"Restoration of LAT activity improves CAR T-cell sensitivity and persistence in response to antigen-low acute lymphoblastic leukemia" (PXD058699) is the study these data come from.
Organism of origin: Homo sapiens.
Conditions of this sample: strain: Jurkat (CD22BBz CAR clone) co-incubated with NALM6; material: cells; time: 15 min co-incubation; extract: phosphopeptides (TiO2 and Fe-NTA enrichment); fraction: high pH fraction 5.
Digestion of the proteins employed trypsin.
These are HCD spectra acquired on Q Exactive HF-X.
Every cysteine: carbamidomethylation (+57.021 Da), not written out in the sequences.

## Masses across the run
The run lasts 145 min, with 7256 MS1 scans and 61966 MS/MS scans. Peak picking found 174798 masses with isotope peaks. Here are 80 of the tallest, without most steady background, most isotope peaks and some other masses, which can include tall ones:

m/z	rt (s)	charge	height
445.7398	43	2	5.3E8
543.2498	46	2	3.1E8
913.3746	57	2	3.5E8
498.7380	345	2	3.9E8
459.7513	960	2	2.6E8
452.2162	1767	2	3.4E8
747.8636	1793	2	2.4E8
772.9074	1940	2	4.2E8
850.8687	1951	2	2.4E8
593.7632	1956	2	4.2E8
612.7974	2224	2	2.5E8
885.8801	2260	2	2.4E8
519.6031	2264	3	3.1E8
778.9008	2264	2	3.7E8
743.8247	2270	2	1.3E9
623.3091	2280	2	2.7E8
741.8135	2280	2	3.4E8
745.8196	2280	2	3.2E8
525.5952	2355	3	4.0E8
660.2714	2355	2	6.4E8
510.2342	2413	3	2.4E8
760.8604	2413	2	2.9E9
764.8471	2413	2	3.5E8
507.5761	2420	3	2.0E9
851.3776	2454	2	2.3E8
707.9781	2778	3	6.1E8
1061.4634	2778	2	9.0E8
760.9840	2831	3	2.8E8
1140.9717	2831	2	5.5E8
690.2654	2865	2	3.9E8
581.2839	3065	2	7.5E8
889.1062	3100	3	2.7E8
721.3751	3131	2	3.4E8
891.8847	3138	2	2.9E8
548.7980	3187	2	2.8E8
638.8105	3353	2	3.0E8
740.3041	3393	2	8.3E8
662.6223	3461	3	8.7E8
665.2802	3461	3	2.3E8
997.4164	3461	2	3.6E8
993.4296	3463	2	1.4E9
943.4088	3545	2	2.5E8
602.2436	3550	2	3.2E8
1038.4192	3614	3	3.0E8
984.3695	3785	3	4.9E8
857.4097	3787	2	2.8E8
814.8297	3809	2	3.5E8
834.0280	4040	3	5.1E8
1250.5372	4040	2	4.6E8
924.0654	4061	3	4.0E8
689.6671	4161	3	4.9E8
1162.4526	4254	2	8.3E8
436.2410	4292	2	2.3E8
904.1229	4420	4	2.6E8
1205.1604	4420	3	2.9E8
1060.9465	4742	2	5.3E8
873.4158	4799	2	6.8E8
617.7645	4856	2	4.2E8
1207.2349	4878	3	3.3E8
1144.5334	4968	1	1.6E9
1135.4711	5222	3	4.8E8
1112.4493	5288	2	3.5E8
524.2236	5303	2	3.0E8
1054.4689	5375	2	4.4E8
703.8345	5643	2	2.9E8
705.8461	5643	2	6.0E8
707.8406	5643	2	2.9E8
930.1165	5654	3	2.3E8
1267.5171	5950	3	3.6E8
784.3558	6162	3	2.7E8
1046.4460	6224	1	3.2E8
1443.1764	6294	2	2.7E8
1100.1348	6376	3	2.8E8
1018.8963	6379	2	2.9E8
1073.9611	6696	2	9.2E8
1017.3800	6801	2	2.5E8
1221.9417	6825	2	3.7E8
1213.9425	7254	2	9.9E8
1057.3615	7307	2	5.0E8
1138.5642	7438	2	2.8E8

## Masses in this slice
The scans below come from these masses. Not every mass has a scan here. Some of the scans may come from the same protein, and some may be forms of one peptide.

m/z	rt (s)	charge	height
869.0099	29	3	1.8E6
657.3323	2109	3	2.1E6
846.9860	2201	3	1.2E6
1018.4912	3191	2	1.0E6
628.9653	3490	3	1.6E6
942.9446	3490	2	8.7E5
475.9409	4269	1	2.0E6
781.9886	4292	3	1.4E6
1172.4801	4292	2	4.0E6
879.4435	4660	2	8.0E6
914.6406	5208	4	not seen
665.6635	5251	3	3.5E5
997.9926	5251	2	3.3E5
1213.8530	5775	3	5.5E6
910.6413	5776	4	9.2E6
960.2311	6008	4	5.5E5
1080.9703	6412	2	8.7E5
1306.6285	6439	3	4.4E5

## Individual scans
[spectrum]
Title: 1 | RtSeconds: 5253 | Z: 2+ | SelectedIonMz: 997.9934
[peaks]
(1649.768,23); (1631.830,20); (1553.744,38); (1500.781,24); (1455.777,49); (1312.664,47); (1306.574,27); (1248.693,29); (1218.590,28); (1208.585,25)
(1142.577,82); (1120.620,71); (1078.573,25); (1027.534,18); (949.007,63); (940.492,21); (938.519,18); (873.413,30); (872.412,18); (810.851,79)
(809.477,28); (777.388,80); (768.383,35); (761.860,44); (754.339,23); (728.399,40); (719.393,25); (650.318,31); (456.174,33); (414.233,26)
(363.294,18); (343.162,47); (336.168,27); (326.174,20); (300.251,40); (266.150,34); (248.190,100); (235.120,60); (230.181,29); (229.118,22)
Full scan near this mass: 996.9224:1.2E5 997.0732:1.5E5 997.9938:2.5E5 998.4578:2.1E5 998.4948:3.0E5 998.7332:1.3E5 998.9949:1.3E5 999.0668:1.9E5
Assignments: y2 (248.190); y10 (1218.590); y13 (1553.744); b2 (229.118); b3 (343.162); b7 (777.388); y2-H2O (230.181); y10-H3PO4 (1120.620); y13-H3PO4 (1455.777); y13-H3PO4^2 (728.399); y13-H2O^2 (768.383); precursor-H3PO4^2 (949.007); int PHT (336.168)
Candidate peptides:
#1 LDNVPHTPSSYIET[+79.9663]LPK[+4.0251] (prob. 40%)
#2 LDNVPHTPSS[+79.9663]YIETLPK[+4.0251] (prob. 25%)
#3 LDNVPHTPS[+79.9663]SYIETLPK[+4.0251] (prob. 20%)
The doubt is over which residue is modified.

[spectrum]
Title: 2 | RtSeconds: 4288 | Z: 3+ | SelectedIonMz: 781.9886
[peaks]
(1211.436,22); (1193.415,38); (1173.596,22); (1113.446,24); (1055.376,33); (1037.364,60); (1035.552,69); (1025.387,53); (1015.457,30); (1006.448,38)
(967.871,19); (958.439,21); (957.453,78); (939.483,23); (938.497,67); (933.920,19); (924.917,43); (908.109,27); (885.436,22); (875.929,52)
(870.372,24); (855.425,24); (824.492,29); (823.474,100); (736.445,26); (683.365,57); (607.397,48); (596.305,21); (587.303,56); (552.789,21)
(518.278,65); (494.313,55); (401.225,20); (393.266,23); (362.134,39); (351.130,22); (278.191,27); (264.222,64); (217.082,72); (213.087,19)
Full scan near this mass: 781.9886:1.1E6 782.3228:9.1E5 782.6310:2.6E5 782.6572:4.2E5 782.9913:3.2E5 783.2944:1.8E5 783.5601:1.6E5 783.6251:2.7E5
Assignments: y2 (264.222); y3 (393.266); y4 (494.313); y5 (607.397); y6 (736.445); y7 (823.474); y8 (938.497); y9 (1035.552); y9^2 (518.278); b2 (217.082); b9 (1055.376); y10-H3PO4^2 (552.789); y11-H3PO4^2 (596.305); y17-H3PO4^2 (933.920); y18-H3PO4^2 (1015.457); b3-H2O (362.134); b8-H3PO4 (870.372); b9-H2O (1037.364); b11-H3PO4 (1211.436); int PD (213.087)
Candidate peptides:
#1 DTYSDR[+6.0201]S[+79.9663]GSSS[+79.9663]PDSEITELK[+4.0251] (prob. 70%)
#2 DTYS[+79.9663]DR[+6.0201]SGSSS[+79.9663]PDSEITELK[+4.0251] (prob. 15%)
The doubt is over which residue is modified.

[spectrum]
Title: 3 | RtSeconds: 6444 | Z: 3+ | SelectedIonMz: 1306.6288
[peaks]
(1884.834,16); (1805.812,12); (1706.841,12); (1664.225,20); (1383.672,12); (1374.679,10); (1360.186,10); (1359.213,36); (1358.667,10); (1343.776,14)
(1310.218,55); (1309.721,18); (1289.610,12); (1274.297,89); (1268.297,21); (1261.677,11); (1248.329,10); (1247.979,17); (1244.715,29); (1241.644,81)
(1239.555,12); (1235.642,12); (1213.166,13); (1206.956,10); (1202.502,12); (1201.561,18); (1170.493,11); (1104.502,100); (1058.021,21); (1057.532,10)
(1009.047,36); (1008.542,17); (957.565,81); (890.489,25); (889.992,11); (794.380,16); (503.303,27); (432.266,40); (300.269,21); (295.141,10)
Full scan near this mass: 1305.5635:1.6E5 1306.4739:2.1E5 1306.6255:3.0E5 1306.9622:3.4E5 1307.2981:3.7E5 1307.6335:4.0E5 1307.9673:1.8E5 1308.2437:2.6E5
Assignments: y4 (432.266); y5 (503.303); y9 (957.565); y12 (1244.715); y13 (1343.776); y17^2 (889.992); y20^2 (1057.532); b7 (794.380); y20-H3PO4^2 (1008.542); y26-H3PO4^2 (1309.721); b11-H3PO4 (1104.502); b12-H3PO4 (1201.561); b17-H3PO4 (1706.841); b18-NH3 (1884.834); y20-H3PO4^2 iso1 (1009.047); y26-H3PO4^2 iso1 (1310.218)
Candidate peptides:
#1 SDNSDIR[+6.0201]PSGS[+79.9663]PPPPTLPAS[+79.9663]PSNHVSSLPPFIAPPGR[+6.0201] (prob. 65%)
#2 SDNSDIR[+6.0201]PS[+79.9663]GSPPPPTLPAS[+79.9663]PSNHVSSLPPFIAPPGR[+6.0201] (prob. 15%)
#3 S[+79.9663]DNSDIR[+6.0201]PSGSPPPPTLPAS[+79.9663]PSNHVSSLPPFIAPPGR[+6.0201] (prob. 5%)
The doubt is over which residue is modified.

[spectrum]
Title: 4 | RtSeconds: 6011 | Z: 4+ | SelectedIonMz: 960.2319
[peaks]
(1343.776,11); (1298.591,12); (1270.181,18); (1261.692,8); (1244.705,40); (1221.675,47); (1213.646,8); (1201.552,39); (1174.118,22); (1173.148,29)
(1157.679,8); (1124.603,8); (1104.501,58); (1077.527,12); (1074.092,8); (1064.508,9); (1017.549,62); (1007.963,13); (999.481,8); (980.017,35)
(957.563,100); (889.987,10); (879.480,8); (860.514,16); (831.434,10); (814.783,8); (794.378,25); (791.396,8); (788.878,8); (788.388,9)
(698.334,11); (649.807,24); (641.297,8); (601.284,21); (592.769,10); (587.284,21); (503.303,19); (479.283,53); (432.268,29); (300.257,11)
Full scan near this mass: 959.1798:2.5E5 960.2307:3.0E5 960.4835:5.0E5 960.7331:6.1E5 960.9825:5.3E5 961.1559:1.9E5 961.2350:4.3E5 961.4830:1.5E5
Assignments: y4 (432.268); y5 (503.303); y8 (860.514); y9 (957.563); y9^2 (479.283); y11 (1157.679); y12 (1244.705); y13 (1343.776); y17^2 (889.987); y20^2 (1017.549); y21^2 (1074.092); y22^2 (1124.603); y23^2 (1173.148); y24^2 (1221.675); y24^3 (814.783); y25^2 (1270.181); y26^3 (879.480); b7 (794.378); y25-NH3^2 (1261.692); b11-H3PO4 (1104.501); b12-H3PO4 (1201.552); b12-H3PO4^2 (601.284); b13-H3PO4 (1298.591); b13-H3PO4^2 (649.807); b14-H3PO4^2 (698.334)
Candidate peptides:
#1 SDNSDIR[+6.0201]PSGS[+79.9663]PPPPTLPASPSNHVSSLPPFIAPPGR[+6.0201] (prob. 60%)
#2 SDNSDIR[+6.0201]PS[+79.9663]GSPPPPTLPASPSNHVSSLPPFIAPPGR[+6.0201] (prob. 20%)
The doubt is over which residue is modified.

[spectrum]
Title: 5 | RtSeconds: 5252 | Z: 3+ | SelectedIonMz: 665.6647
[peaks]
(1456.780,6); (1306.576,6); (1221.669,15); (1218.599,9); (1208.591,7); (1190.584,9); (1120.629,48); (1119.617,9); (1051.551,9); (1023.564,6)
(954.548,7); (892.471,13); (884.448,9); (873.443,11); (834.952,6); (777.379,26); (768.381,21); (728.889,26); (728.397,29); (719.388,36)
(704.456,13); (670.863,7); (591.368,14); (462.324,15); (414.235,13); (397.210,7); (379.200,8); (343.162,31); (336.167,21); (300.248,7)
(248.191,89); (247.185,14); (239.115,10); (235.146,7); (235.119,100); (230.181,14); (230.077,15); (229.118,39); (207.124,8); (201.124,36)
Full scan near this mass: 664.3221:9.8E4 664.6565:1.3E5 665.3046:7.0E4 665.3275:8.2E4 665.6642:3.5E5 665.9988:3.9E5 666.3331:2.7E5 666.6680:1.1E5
Assignments: y2 (248.191); y4 (462.324); y5 (591.368); y6 (704.456); y8 (954.548); y10 (1218.599); b2 (229.118); b3 (343.162); y2-H2O (230.181); y9-H3PO4 (1023.564); y10-H3PO4 (1120.629); y11-H3PO4 (1221.669); y13-H3PO4^2 (728.397); y13-H2O^2 (768.381); y15-H3PO4^2 (834.952); y16-H3PO4^2 (892.471); a2 (201.124); int PH-CO (207.124); int DN (230.077); int PH (235.119); int HT (239.115); int PHT (336.167)
Candidate peptides:
#1 LDNVPHTPS[+79.9663]SYIETLPK[+4.0251] (prob. 85%)
#2 LDNVPHTPSS[+79.9663]YIETLPK[+4.0251] (prob. 10%)
The doubt is over which residue is modified.

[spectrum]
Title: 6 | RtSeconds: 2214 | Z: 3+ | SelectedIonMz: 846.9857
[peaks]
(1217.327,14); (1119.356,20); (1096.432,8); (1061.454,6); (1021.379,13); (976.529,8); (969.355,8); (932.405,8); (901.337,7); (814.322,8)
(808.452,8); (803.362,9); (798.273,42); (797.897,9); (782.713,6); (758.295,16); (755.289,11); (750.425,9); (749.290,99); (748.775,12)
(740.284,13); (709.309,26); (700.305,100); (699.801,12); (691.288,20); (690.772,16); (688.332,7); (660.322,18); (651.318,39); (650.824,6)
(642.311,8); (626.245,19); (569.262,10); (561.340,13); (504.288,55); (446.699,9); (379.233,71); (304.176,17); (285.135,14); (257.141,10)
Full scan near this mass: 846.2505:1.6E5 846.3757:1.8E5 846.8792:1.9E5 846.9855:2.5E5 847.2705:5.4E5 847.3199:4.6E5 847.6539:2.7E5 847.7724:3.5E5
Assignments: y4 (504.288); y7 (901.337); b2 (285.135); b4 (569.262); b7^2 (446.699); b10^2 (626.245); b11^2 (690.772); b12^2 (755.289); y6-H3PO4 (688.332); y7-H3PO4 (803.362); y8-H3PO4 (932.405); y9-H3PO4 (1061.454); b16-H3PO4^2 (969.355); a2 (257.141); precursor-H3PO4^3 (814.322)
Candidate peptides:
#1 HFFHHADEDDEEEDDS[+79.9663]PPER[+6.0201] (prob. 90%)

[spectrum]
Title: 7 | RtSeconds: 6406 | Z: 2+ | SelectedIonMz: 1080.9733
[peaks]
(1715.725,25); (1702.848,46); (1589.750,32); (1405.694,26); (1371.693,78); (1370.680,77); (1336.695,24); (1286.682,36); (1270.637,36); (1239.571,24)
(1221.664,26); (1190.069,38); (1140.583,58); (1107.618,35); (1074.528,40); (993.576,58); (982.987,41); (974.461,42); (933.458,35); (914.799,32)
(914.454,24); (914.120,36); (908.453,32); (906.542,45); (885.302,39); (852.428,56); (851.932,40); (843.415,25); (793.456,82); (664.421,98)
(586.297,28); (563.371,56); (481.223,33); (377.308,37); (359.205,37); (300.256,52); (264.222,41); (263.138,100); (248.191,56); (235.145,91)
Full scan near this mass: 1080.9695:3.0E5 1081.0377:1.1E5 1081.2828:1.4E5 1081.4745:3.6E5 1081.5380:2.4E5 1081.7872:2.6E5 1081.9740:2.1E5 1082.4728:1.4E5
Assignments: y2 (264.222); y3 (377.308); y5 (563.371); y6 (664.421); y7 (793.456); y8 (906.542); y9 (993.576); y10 (1107.618); y11 (1221.664); y12 (1336.695); b2 (263.138); y13-H3PO4 (1405.694); a2 (235.145)
Candidate peptides:
#1 VYLS[+79.9663]DS[+79.9663]DNNSLETGEILK[+4.0251] (prob. 98%)

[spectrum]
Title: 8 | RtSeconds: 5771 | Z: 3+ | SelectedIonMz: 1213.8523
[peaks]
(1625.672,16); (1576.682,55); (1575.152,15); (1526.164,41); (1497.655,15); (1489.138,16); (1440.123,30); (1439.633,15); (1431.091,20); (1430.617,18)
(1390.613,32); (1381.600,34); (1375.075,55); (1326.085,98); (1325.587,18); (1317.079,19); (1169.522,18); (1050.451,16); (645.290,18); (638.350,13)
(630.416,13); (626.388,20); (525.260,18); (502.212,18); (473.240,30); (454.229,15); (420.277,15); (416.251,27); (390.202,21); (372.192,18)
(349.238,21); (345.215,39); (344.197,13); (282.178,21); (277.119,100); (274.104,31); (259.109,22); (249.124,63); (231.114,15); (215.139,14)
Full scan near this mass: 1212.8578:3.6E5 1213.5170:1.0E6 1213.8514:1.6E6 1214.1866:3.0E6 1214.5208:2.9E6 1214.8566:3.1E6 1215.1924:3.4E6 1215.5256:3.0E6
Assignments: y2 (282.178); y4 (454.229); y5 (525.260); y6 (638.350); y23^2 (1375.075); y25^2 (1489.138); y27^2 (1575.152); y28^2 (1625.672); b2 (277.119); b3 (390.202); y20-H3PO4^2 (1169.522); y23-H3PO4^2 (1326.085); y24-H3PO4^2 (1390.613); y24-NH3^2 (1431.091); y25-H3PO4^2 (1440.123); y26-H3PO4^2 (1497.655); y27-H3PO4^2 (1526.164); y28-H3PO4^2 (1576.682); b2-H2O (259.109); b3-H2O (372.192); b4-H2O (473.240); b6-H2O (645.290); a2 (249.124); int IT (215.139); int TGD (274.104)
Candidate peptides:
#1 EFITGDVEPTDAESEWHS[+79.9663]ENEEEEK[+4.0251]LAGDMK[+4.0251] (prob. 55%)
#2 EFITGDVEPTDAES[+79.9663]EWHSENEEEEK[+4.0251]LAGDMK[+4.0251] (prob. 35%)
The doubt is over which residue is modified.

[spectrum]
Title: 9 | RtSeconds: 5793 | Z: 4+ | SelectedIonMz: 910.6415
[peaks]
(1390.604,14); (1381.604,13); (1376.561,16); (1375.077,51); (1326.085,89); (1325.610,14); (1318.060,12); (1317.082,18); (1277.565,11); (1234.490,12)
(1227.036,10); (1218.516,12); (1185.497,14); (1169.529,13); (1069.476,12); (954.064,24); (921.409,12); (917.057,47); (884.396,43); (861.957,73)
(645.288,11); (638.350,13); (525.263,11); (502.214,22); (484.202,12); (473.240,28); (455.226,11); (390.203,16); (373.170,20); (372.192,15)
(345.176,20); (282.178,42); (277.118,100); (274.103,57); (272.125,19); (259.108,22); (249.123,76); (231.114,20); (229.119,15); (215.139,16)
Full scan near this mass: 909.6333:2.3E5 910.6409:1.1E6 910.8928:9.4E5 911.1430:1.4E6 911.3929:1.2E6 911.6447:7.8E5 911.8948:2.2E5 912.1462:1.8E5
Assignments: y2 (282.178); y5 (525.263); y6 (638.350); y20^2 (1218.516); y23^2 (1375.077); y23^3 (917.057); b2 (277.118); b3 (390.203); y18-H3PO4^2 (1069.476); y20-H3PO4^2 (1169.529); y21-H3PO4^2 (1227.036); y22-H3PO4^2 (1277.565); y23-H3PO4^2 (1326.085); y24-H3PO4^2 (1390.604); b2-H2O (259.108); b3-H2O (372.192); b4-H2O (473.240); b6-H2O (645.288); a2 (249.123); int IT (215.139); int VE (229.119); int GDV (272.125); int TGD (274.103); int TGDV (373.170)
Candidate peptides:
#1 EFITGDVEPTDAES[+79.9663]EWHSENEEEEK[+4.0251]LAGDMK[+4.0251] (prob. 45%)
#2 EFITGDVEPTDAESEWHS[+79.9663]ENEEEEK[+4.0251]LAGDMK[+4.0251] (prob. 45%)
The doubt is over which residue is modified.

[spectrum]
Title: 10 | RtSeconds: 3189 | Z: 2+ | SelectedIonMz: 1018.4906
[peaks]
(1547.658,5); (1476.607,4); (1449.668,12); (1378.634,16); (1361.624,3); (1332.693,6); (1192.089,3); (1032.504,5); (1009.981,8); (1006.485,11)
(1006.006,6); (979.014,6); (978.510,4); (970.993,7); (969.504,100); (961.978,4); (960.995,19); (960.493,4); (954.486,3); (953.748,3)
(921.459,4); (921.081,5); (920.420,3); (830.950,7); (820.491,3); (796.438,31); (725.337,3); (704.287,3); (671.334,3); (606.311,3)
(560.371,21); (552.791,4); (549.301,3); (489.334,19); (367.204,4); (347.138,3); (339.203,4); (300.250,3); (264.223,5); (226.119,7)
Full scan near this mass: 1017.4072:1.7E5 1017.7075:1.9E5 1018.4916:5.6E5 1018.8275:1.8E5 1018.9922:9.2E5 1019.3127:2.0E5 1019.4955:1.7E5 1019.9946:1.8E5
Assignments: y2 (264.223); y4 (489.334); y5 (560.371); y13 (1332.693); y15^2 (796.438); b5 (704.287); b13 (1476.607); b14 (1547.658); y16-H3PO4^2 (830.950); b3-H3PO4 (347.138); b5-H3PO4 (606.311); b13-H3PO4 (1378.634); b14-H3PO4 (1449.668); b14-H3PO4^2 (725.337); precursor-H3PO4^2 (969.504); precursor-NH3^2 (1009.981); int PQ (226.119); int PQL (339.203)
Candidate peptides:
#1 NYS[+79.9663]PR[+6.0201]PESGTVSDAPQLK[+4.0251] (prob. 75%)

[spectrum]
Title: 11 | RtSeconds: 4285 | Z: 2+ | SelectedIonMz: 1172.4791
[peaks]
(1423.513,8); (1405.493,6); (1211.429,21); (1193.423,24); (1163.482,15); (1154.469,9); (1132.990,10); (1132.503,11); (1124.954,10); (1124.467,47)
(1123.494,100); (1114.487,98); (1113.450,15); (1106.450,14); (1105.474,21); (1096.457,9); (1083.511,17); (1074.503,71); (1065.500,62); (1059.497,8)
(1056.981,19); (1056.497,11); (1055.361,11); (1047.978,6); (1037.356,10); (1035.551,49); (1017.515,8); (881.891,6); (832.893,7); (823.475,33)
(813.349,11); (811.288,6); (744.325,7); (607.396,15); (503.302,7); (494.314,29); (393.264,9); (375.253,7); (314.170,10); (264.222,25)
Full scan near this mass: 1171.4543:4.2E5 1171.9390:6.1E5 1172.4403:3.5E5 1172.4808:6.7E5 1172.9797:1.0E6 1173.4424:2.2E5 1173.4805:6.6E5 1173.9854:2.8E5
Assignments: y2 (264.222); y3 (393.264); y4 (494.314); y5 (607.396); y7 (823.475); y9 (1035.551); b6 (744.325); y3-H2O (375.253); y15-H3PO4^2 (832.893); y19-NH3^2 (1106.450); b7-H3PO4 (813.349); b11-H3PO4 (1211.429); b13-H3PO4 (1423.513); precursor-H3PO4^2 (1123.494); precursor-H2O^2 (1163.482)
Candidate peptides:
#1 DTYSDR[+6.0201]S[+79.9663]GSSS[+79.9663]PDSEITELK[+4.0251] (prob. 65%)
#2 DTYSDR[+6.0201]S[+79.9663]GS[+79.9663]SSPDSEITELK[+4.0251] (prob. 10%)
#3 DTYSDR[+6.0201]SGS[+79.9663]SS[+79.9663]PDSEITELK[+4.0251] (prob. 10%)
#4 DTYSDR[+6.0201]S[+79.9663]GSS[+79.9663]SPDSEITELK[+4.0251] (prob. 5%)
The doubt is over which residue is modified.

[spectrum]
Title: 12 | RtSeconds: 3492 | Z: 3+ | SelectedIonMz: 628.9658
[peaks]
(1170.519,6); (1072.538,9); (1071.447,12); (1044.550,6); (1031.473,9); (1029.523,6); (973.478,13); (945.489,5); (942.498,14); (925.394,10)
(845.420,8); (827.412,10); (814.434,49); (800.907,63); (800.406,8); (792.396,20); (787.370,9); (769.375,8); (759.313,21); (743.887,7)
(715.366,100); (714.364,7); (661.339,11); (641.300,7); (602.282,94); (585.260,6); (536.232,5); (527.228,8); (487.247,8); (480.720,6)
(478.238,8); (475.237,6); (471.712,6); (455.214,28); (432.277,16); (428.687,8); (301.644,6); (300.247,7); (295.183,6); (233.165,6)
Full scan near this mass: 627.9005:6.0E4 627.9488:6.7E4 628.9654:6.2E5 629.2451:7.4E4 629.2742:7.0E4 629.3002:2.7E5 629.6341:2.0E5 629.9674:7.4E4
Assignments: y2 (295.183); y3 (455.214); y4 (602.282); y4^2 (301.644); y5 (715.366); y6 (814.434); y7 (942.498); y8 (1029.523); b6 (759.313); b7^2 (428.687); b9 (1071.447); b9^2 (536.232); b10 (1170.519); y4-NH3 (585.260); y12-H3PO4^2 (743.887); y13-H3PO4^2 (800.907); b6-H3PO4 (661.339); b8-H3PO4 (845.420); b8-H2O (925.394); b9-H3PO4 (973.478); b9-H3PO4^2 (487.247); b9-H2O^2 (527.228)
Candidate peptides:
#1 SVNS[+79.9663]R[+6.0201]EPSQVIFCNR[+6.0201] (prob. 99%)

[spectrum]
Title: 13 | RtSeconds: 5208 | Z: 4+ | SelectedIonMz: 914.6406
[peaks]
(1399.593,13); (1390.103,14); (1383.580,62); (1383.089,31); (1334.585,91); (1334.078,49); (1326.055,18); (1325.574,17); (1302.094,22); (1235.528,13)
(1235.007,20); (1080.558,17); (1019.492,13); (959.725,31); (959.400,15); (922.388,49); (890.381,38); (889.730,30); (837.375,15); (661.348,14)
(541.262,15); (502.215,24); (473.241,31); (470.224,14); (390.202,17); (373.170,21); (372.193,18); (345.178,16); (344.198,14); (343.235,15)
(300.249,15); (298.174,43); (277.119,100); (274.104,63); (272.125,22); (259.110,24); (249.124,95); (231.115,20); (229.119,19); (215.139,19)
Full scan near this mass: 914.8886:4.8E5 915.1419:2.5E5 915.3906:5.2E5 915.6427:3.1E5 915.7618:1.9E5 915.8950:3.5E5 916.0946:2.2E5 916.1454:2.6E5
Assignments: y2 (298.174); y4 (470.224); y5 (541.262); y23^2 (1383.089); y23^3 (922.388); b2 (277.119); b3 (390.202); y23-H3PO4^2 (1334.078); b2-H2O (259.110); b3-H2O (372.193); b4-H2O (473.241); a2 (249.124); int IT (215.139); int VE (229.119); int GDV (272.125); int TGD (274.104); int TGDV (373.170); y23-H3PO4^2 iso1 (1334.585); y23^2 iso1 (1383.580)
Candidate peptides:
#1 EFITGDVEPTDAES[+79.9663]EWHSENEEEEK[+4.0251]LAGDM[+15.9949]K[+4.0251] (prob. 25%)
#2 EFITGDVEPTDAESEWHS[+79.9663]ENEEEEK[+4.0251]LAGDM[+15.9949]K[+4.0251] (prob. 25%)
#3 EFITGDVEPT[+79.9663]DAESEWHSENEEEEK[+4.0251]LAGDM[+15.9949]K[+4.0251] (prob. 10%)
The doubt is over which residue is modified.

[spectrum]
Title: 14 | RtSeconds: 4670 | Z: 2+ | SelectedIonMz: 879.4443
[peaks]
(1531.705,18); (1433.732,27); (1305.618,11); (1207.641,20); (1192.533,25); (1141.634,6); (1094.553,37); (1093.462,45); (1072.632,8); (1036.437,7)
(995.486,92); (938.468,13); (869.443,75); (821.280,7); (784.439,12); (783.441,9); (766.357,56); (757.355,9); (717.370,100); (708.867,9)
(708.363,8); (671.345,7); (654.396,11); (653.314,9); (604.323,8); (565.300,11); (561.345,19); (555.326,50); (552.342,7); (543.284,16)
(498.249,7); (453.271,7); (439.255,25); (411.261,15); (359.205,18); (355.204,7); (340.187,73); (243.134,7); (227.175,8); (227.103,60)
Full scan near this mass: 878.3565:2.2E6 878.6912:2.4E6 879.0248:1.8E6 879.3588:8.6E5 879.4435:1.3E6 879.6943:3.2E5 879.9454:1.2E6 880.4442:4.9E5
Assignments: y3 (355.204); y5 (543.284); y6 (671.345); y8 (869.443); y9 (1036.437); y10 (1093.462); y11 (1192.533); y12 (1305.618); y12^2 (653.314); y14 (1531.705); y14^2 (766.357); b2 (227.175); b4 (453.271); y9-H3PO4 (938.468); y10-H3PO4 (995.486); y10-H3PO4^2 (498.249); y11-H3PO4 (1094.553); y12-H3PO4 (1207.641); y12-H3PO4^2 (604.323); y14-H3PO4 (1433.732); y14-H3PO4^2 (717.370); y14-H2O^2 (757.355); int PE (227.103); int EL (243.134); int IPE (340.187); int PELV (439.255)
Candidate peptides:
#1 IIPELVGS[+79.9663]PTQSTSSR[+6.0201] (prob. 99%)

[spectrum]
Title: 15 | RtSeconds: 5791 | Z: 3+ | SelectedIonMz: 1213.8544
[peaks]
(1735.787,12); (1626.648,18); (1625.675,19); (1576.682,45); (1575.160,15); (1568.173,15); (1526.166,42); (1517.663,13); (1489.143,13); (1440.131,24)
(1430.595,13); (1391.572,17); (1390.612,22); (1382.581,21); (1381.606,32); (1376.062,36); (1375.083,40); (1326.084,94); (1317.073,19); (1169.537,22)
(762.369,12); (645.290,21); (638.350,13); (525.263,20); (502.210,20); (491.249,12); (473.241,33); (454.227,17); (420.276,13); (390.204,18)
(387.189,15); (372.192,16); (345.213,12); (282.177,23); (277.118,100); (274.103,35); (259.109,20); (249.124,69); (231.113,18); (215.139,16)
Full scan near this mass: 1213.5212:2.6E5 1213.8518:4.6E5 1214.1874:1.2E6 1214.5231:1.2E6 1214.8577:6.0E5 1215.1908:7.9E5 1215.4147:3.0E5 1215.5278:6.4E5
Assignments: y2 (282.177); y4 (454.227); y5 (525.263); y6 (638.350); y23^2 (1375.083); y25^2 (1489.143); y27^2 (1575.160); y28^2 (1625.675); b2 (277.118); b3 (390.204); b4 (491.249); b7 (762.369); y15-H3PO4 (1735.787); y20-H3PO4^2 (1169.537); y23-H3PO4^2 (1326.084); y24-H3PO4^2 (1390.612); y24-H2O^2 (1430.595); y25-H3PO4^2 (1440.131); y27-H3PO4^2 (1526.166); y28-H3PO4^2 (1576.682); b2-H2O (259.109); b3-H2O (372.192); b4-H2O (473.241); b6-H2O (645.290); a2 (249.124); int IT (215.139); int TGD (274.103); int ITGD (387.189)
Candidate peptides:
#1 EFITGDVEPTDAESEWHS[+79.9663]ENEEEEK[+4.0251]LAGDMK[+4.0251] (prob. 65%)
#2 EFITGDVEPTDAES[+79.9663]EWHSENEEEEK[+4.0251]LAGDMK[+4.0251] (prob. 20%)
The doubt is over which residue is modified.

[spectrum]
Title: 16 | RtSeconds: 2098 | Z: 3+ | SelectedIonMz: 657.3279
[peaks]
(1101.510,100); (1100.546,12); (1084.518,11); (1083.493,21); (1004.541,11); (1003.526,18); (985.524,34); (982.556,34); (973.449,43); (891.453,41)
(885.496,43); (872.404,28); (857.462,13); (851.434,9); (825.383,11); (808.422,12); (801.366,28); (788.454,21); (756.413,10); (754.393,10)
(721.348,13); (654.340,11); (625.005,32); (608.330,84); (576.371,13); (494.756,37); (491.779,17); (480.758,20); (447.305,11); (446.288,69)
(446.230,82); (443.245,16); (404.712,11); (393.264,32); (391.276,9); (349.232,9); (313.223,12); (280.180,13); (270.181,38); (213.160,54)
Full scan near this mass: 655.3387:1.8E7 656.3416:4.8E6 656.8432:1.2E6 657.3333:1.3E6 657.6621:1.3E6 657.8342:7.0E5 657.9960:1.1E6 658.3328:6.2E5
Assignments: no assignments
Candidate peptides: no peptide assigned

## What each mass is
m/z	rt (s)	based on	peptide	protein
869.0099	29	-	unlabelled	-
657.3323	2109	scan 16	unlabelled	-
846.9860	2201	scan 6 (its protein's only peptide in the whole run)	HFFHHADEDDEEEDDS[+79.9663]PPER[+6.0201]	PPIP5K2 (rests on one peptide)
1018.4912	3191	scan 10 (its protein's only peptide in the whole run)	NYS[+79.9663]PR[+6.0201]PESGTVSDAPQLK[+4.0251] (uncertain)	EXO1, if the peptide is right (rests on one peptide)
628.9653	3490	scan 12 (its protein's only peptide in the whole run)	SVNS[+79.9663]R[+6.0201]EPSQVIFCNR[+6.0201]	VHL (rests on one peptide)
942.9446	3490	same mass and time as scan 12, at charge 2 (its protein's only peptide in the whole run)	SVNS[+79.9663]R[+6.0201]EPSQVIFCNR[+6.0201]	VHL (rests on one peptide)
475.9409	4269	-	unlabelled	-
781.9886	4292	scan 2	DTYSDR[+6.0201]S[+79.9663]GSSS[+79.9663]PDSEITELK[+4.0251] (site uncertain)	CTPS1
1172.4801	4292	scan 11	DTYSDR[+6.0201]S[+79.9663]GSSS[+79.9663]PDSEITELK[+4.0251] (site uncertain)	CTPS1
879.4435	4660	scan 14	IIPELVGS[+79.9663]PTQSTSSR[+6.0201]	BRWD1
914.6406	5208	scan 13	EFITGDVEPTDAES[+79.9663]EWHSENEEEEK[+4.0251]LAGDM[+15.9949]K[+4.0251] (only a guess)	NAP1L4, if the peptide is right
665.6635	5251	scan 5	LDNVPHTPS[+79.9663]SYIETLPK[+4.0251] (site uncertain)	NAP1L4
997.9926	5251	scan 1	LDNVPHTPSSYIET[+79.9663]LPK[+4.0251] (site uncertain)	NAP1L4
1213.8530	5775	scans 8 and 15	EFITGDVEPTDAESEWHS[+79.9663]ENEEEEK[+4.0251]LAGDMK[+4.0251] (site uncertain)	NAP1L4
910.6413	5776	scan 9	EFITGDVEPTDAES[+79.9663]EWHSENEEEEK[+4.0251]LAGDMK[+4.0251] (site uncertain)	NAP1L4
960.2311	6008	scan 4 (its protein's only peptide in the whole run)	SDNSDIR[+6.0201]PSGS[+79.9663]PPPPTLPASPSNHVSSLPPFIAPPGR[+6.0201] (site uncertain)	KMT2C (rests on one peptide)
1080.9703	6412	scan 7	VYLS[+79.9663]DS[+79.9663]DNNSLETGEILK[+4.0251]	BRWD1
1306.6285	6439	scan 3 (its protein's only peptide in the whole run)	SDNSDIR[+6.0201]PSGS[+79.9663]PPPPTLPAS[+79.9663]PSNHVSSLPPFIAPPGR[+6.0201] (site uncertain)	KMT2C (rests on one peptide)

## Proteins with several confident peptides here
- Scans 1, 5, 8, 9 and 15: 2 peptides of Nucleosome assembly protein 1-like 4 (NAP1L4, Q99733). These scans cover residues 45-61 and 108-138 of its 375 residues. Scan 13 may belong here too.
- Scans 7 and 14: 2 peptides of Bromodomain and WD repeat-containing protein 1 (BRWD1, Q9NSI6). These scans cover residues 1468-1483 and 1602-1619 of its 2320 residues.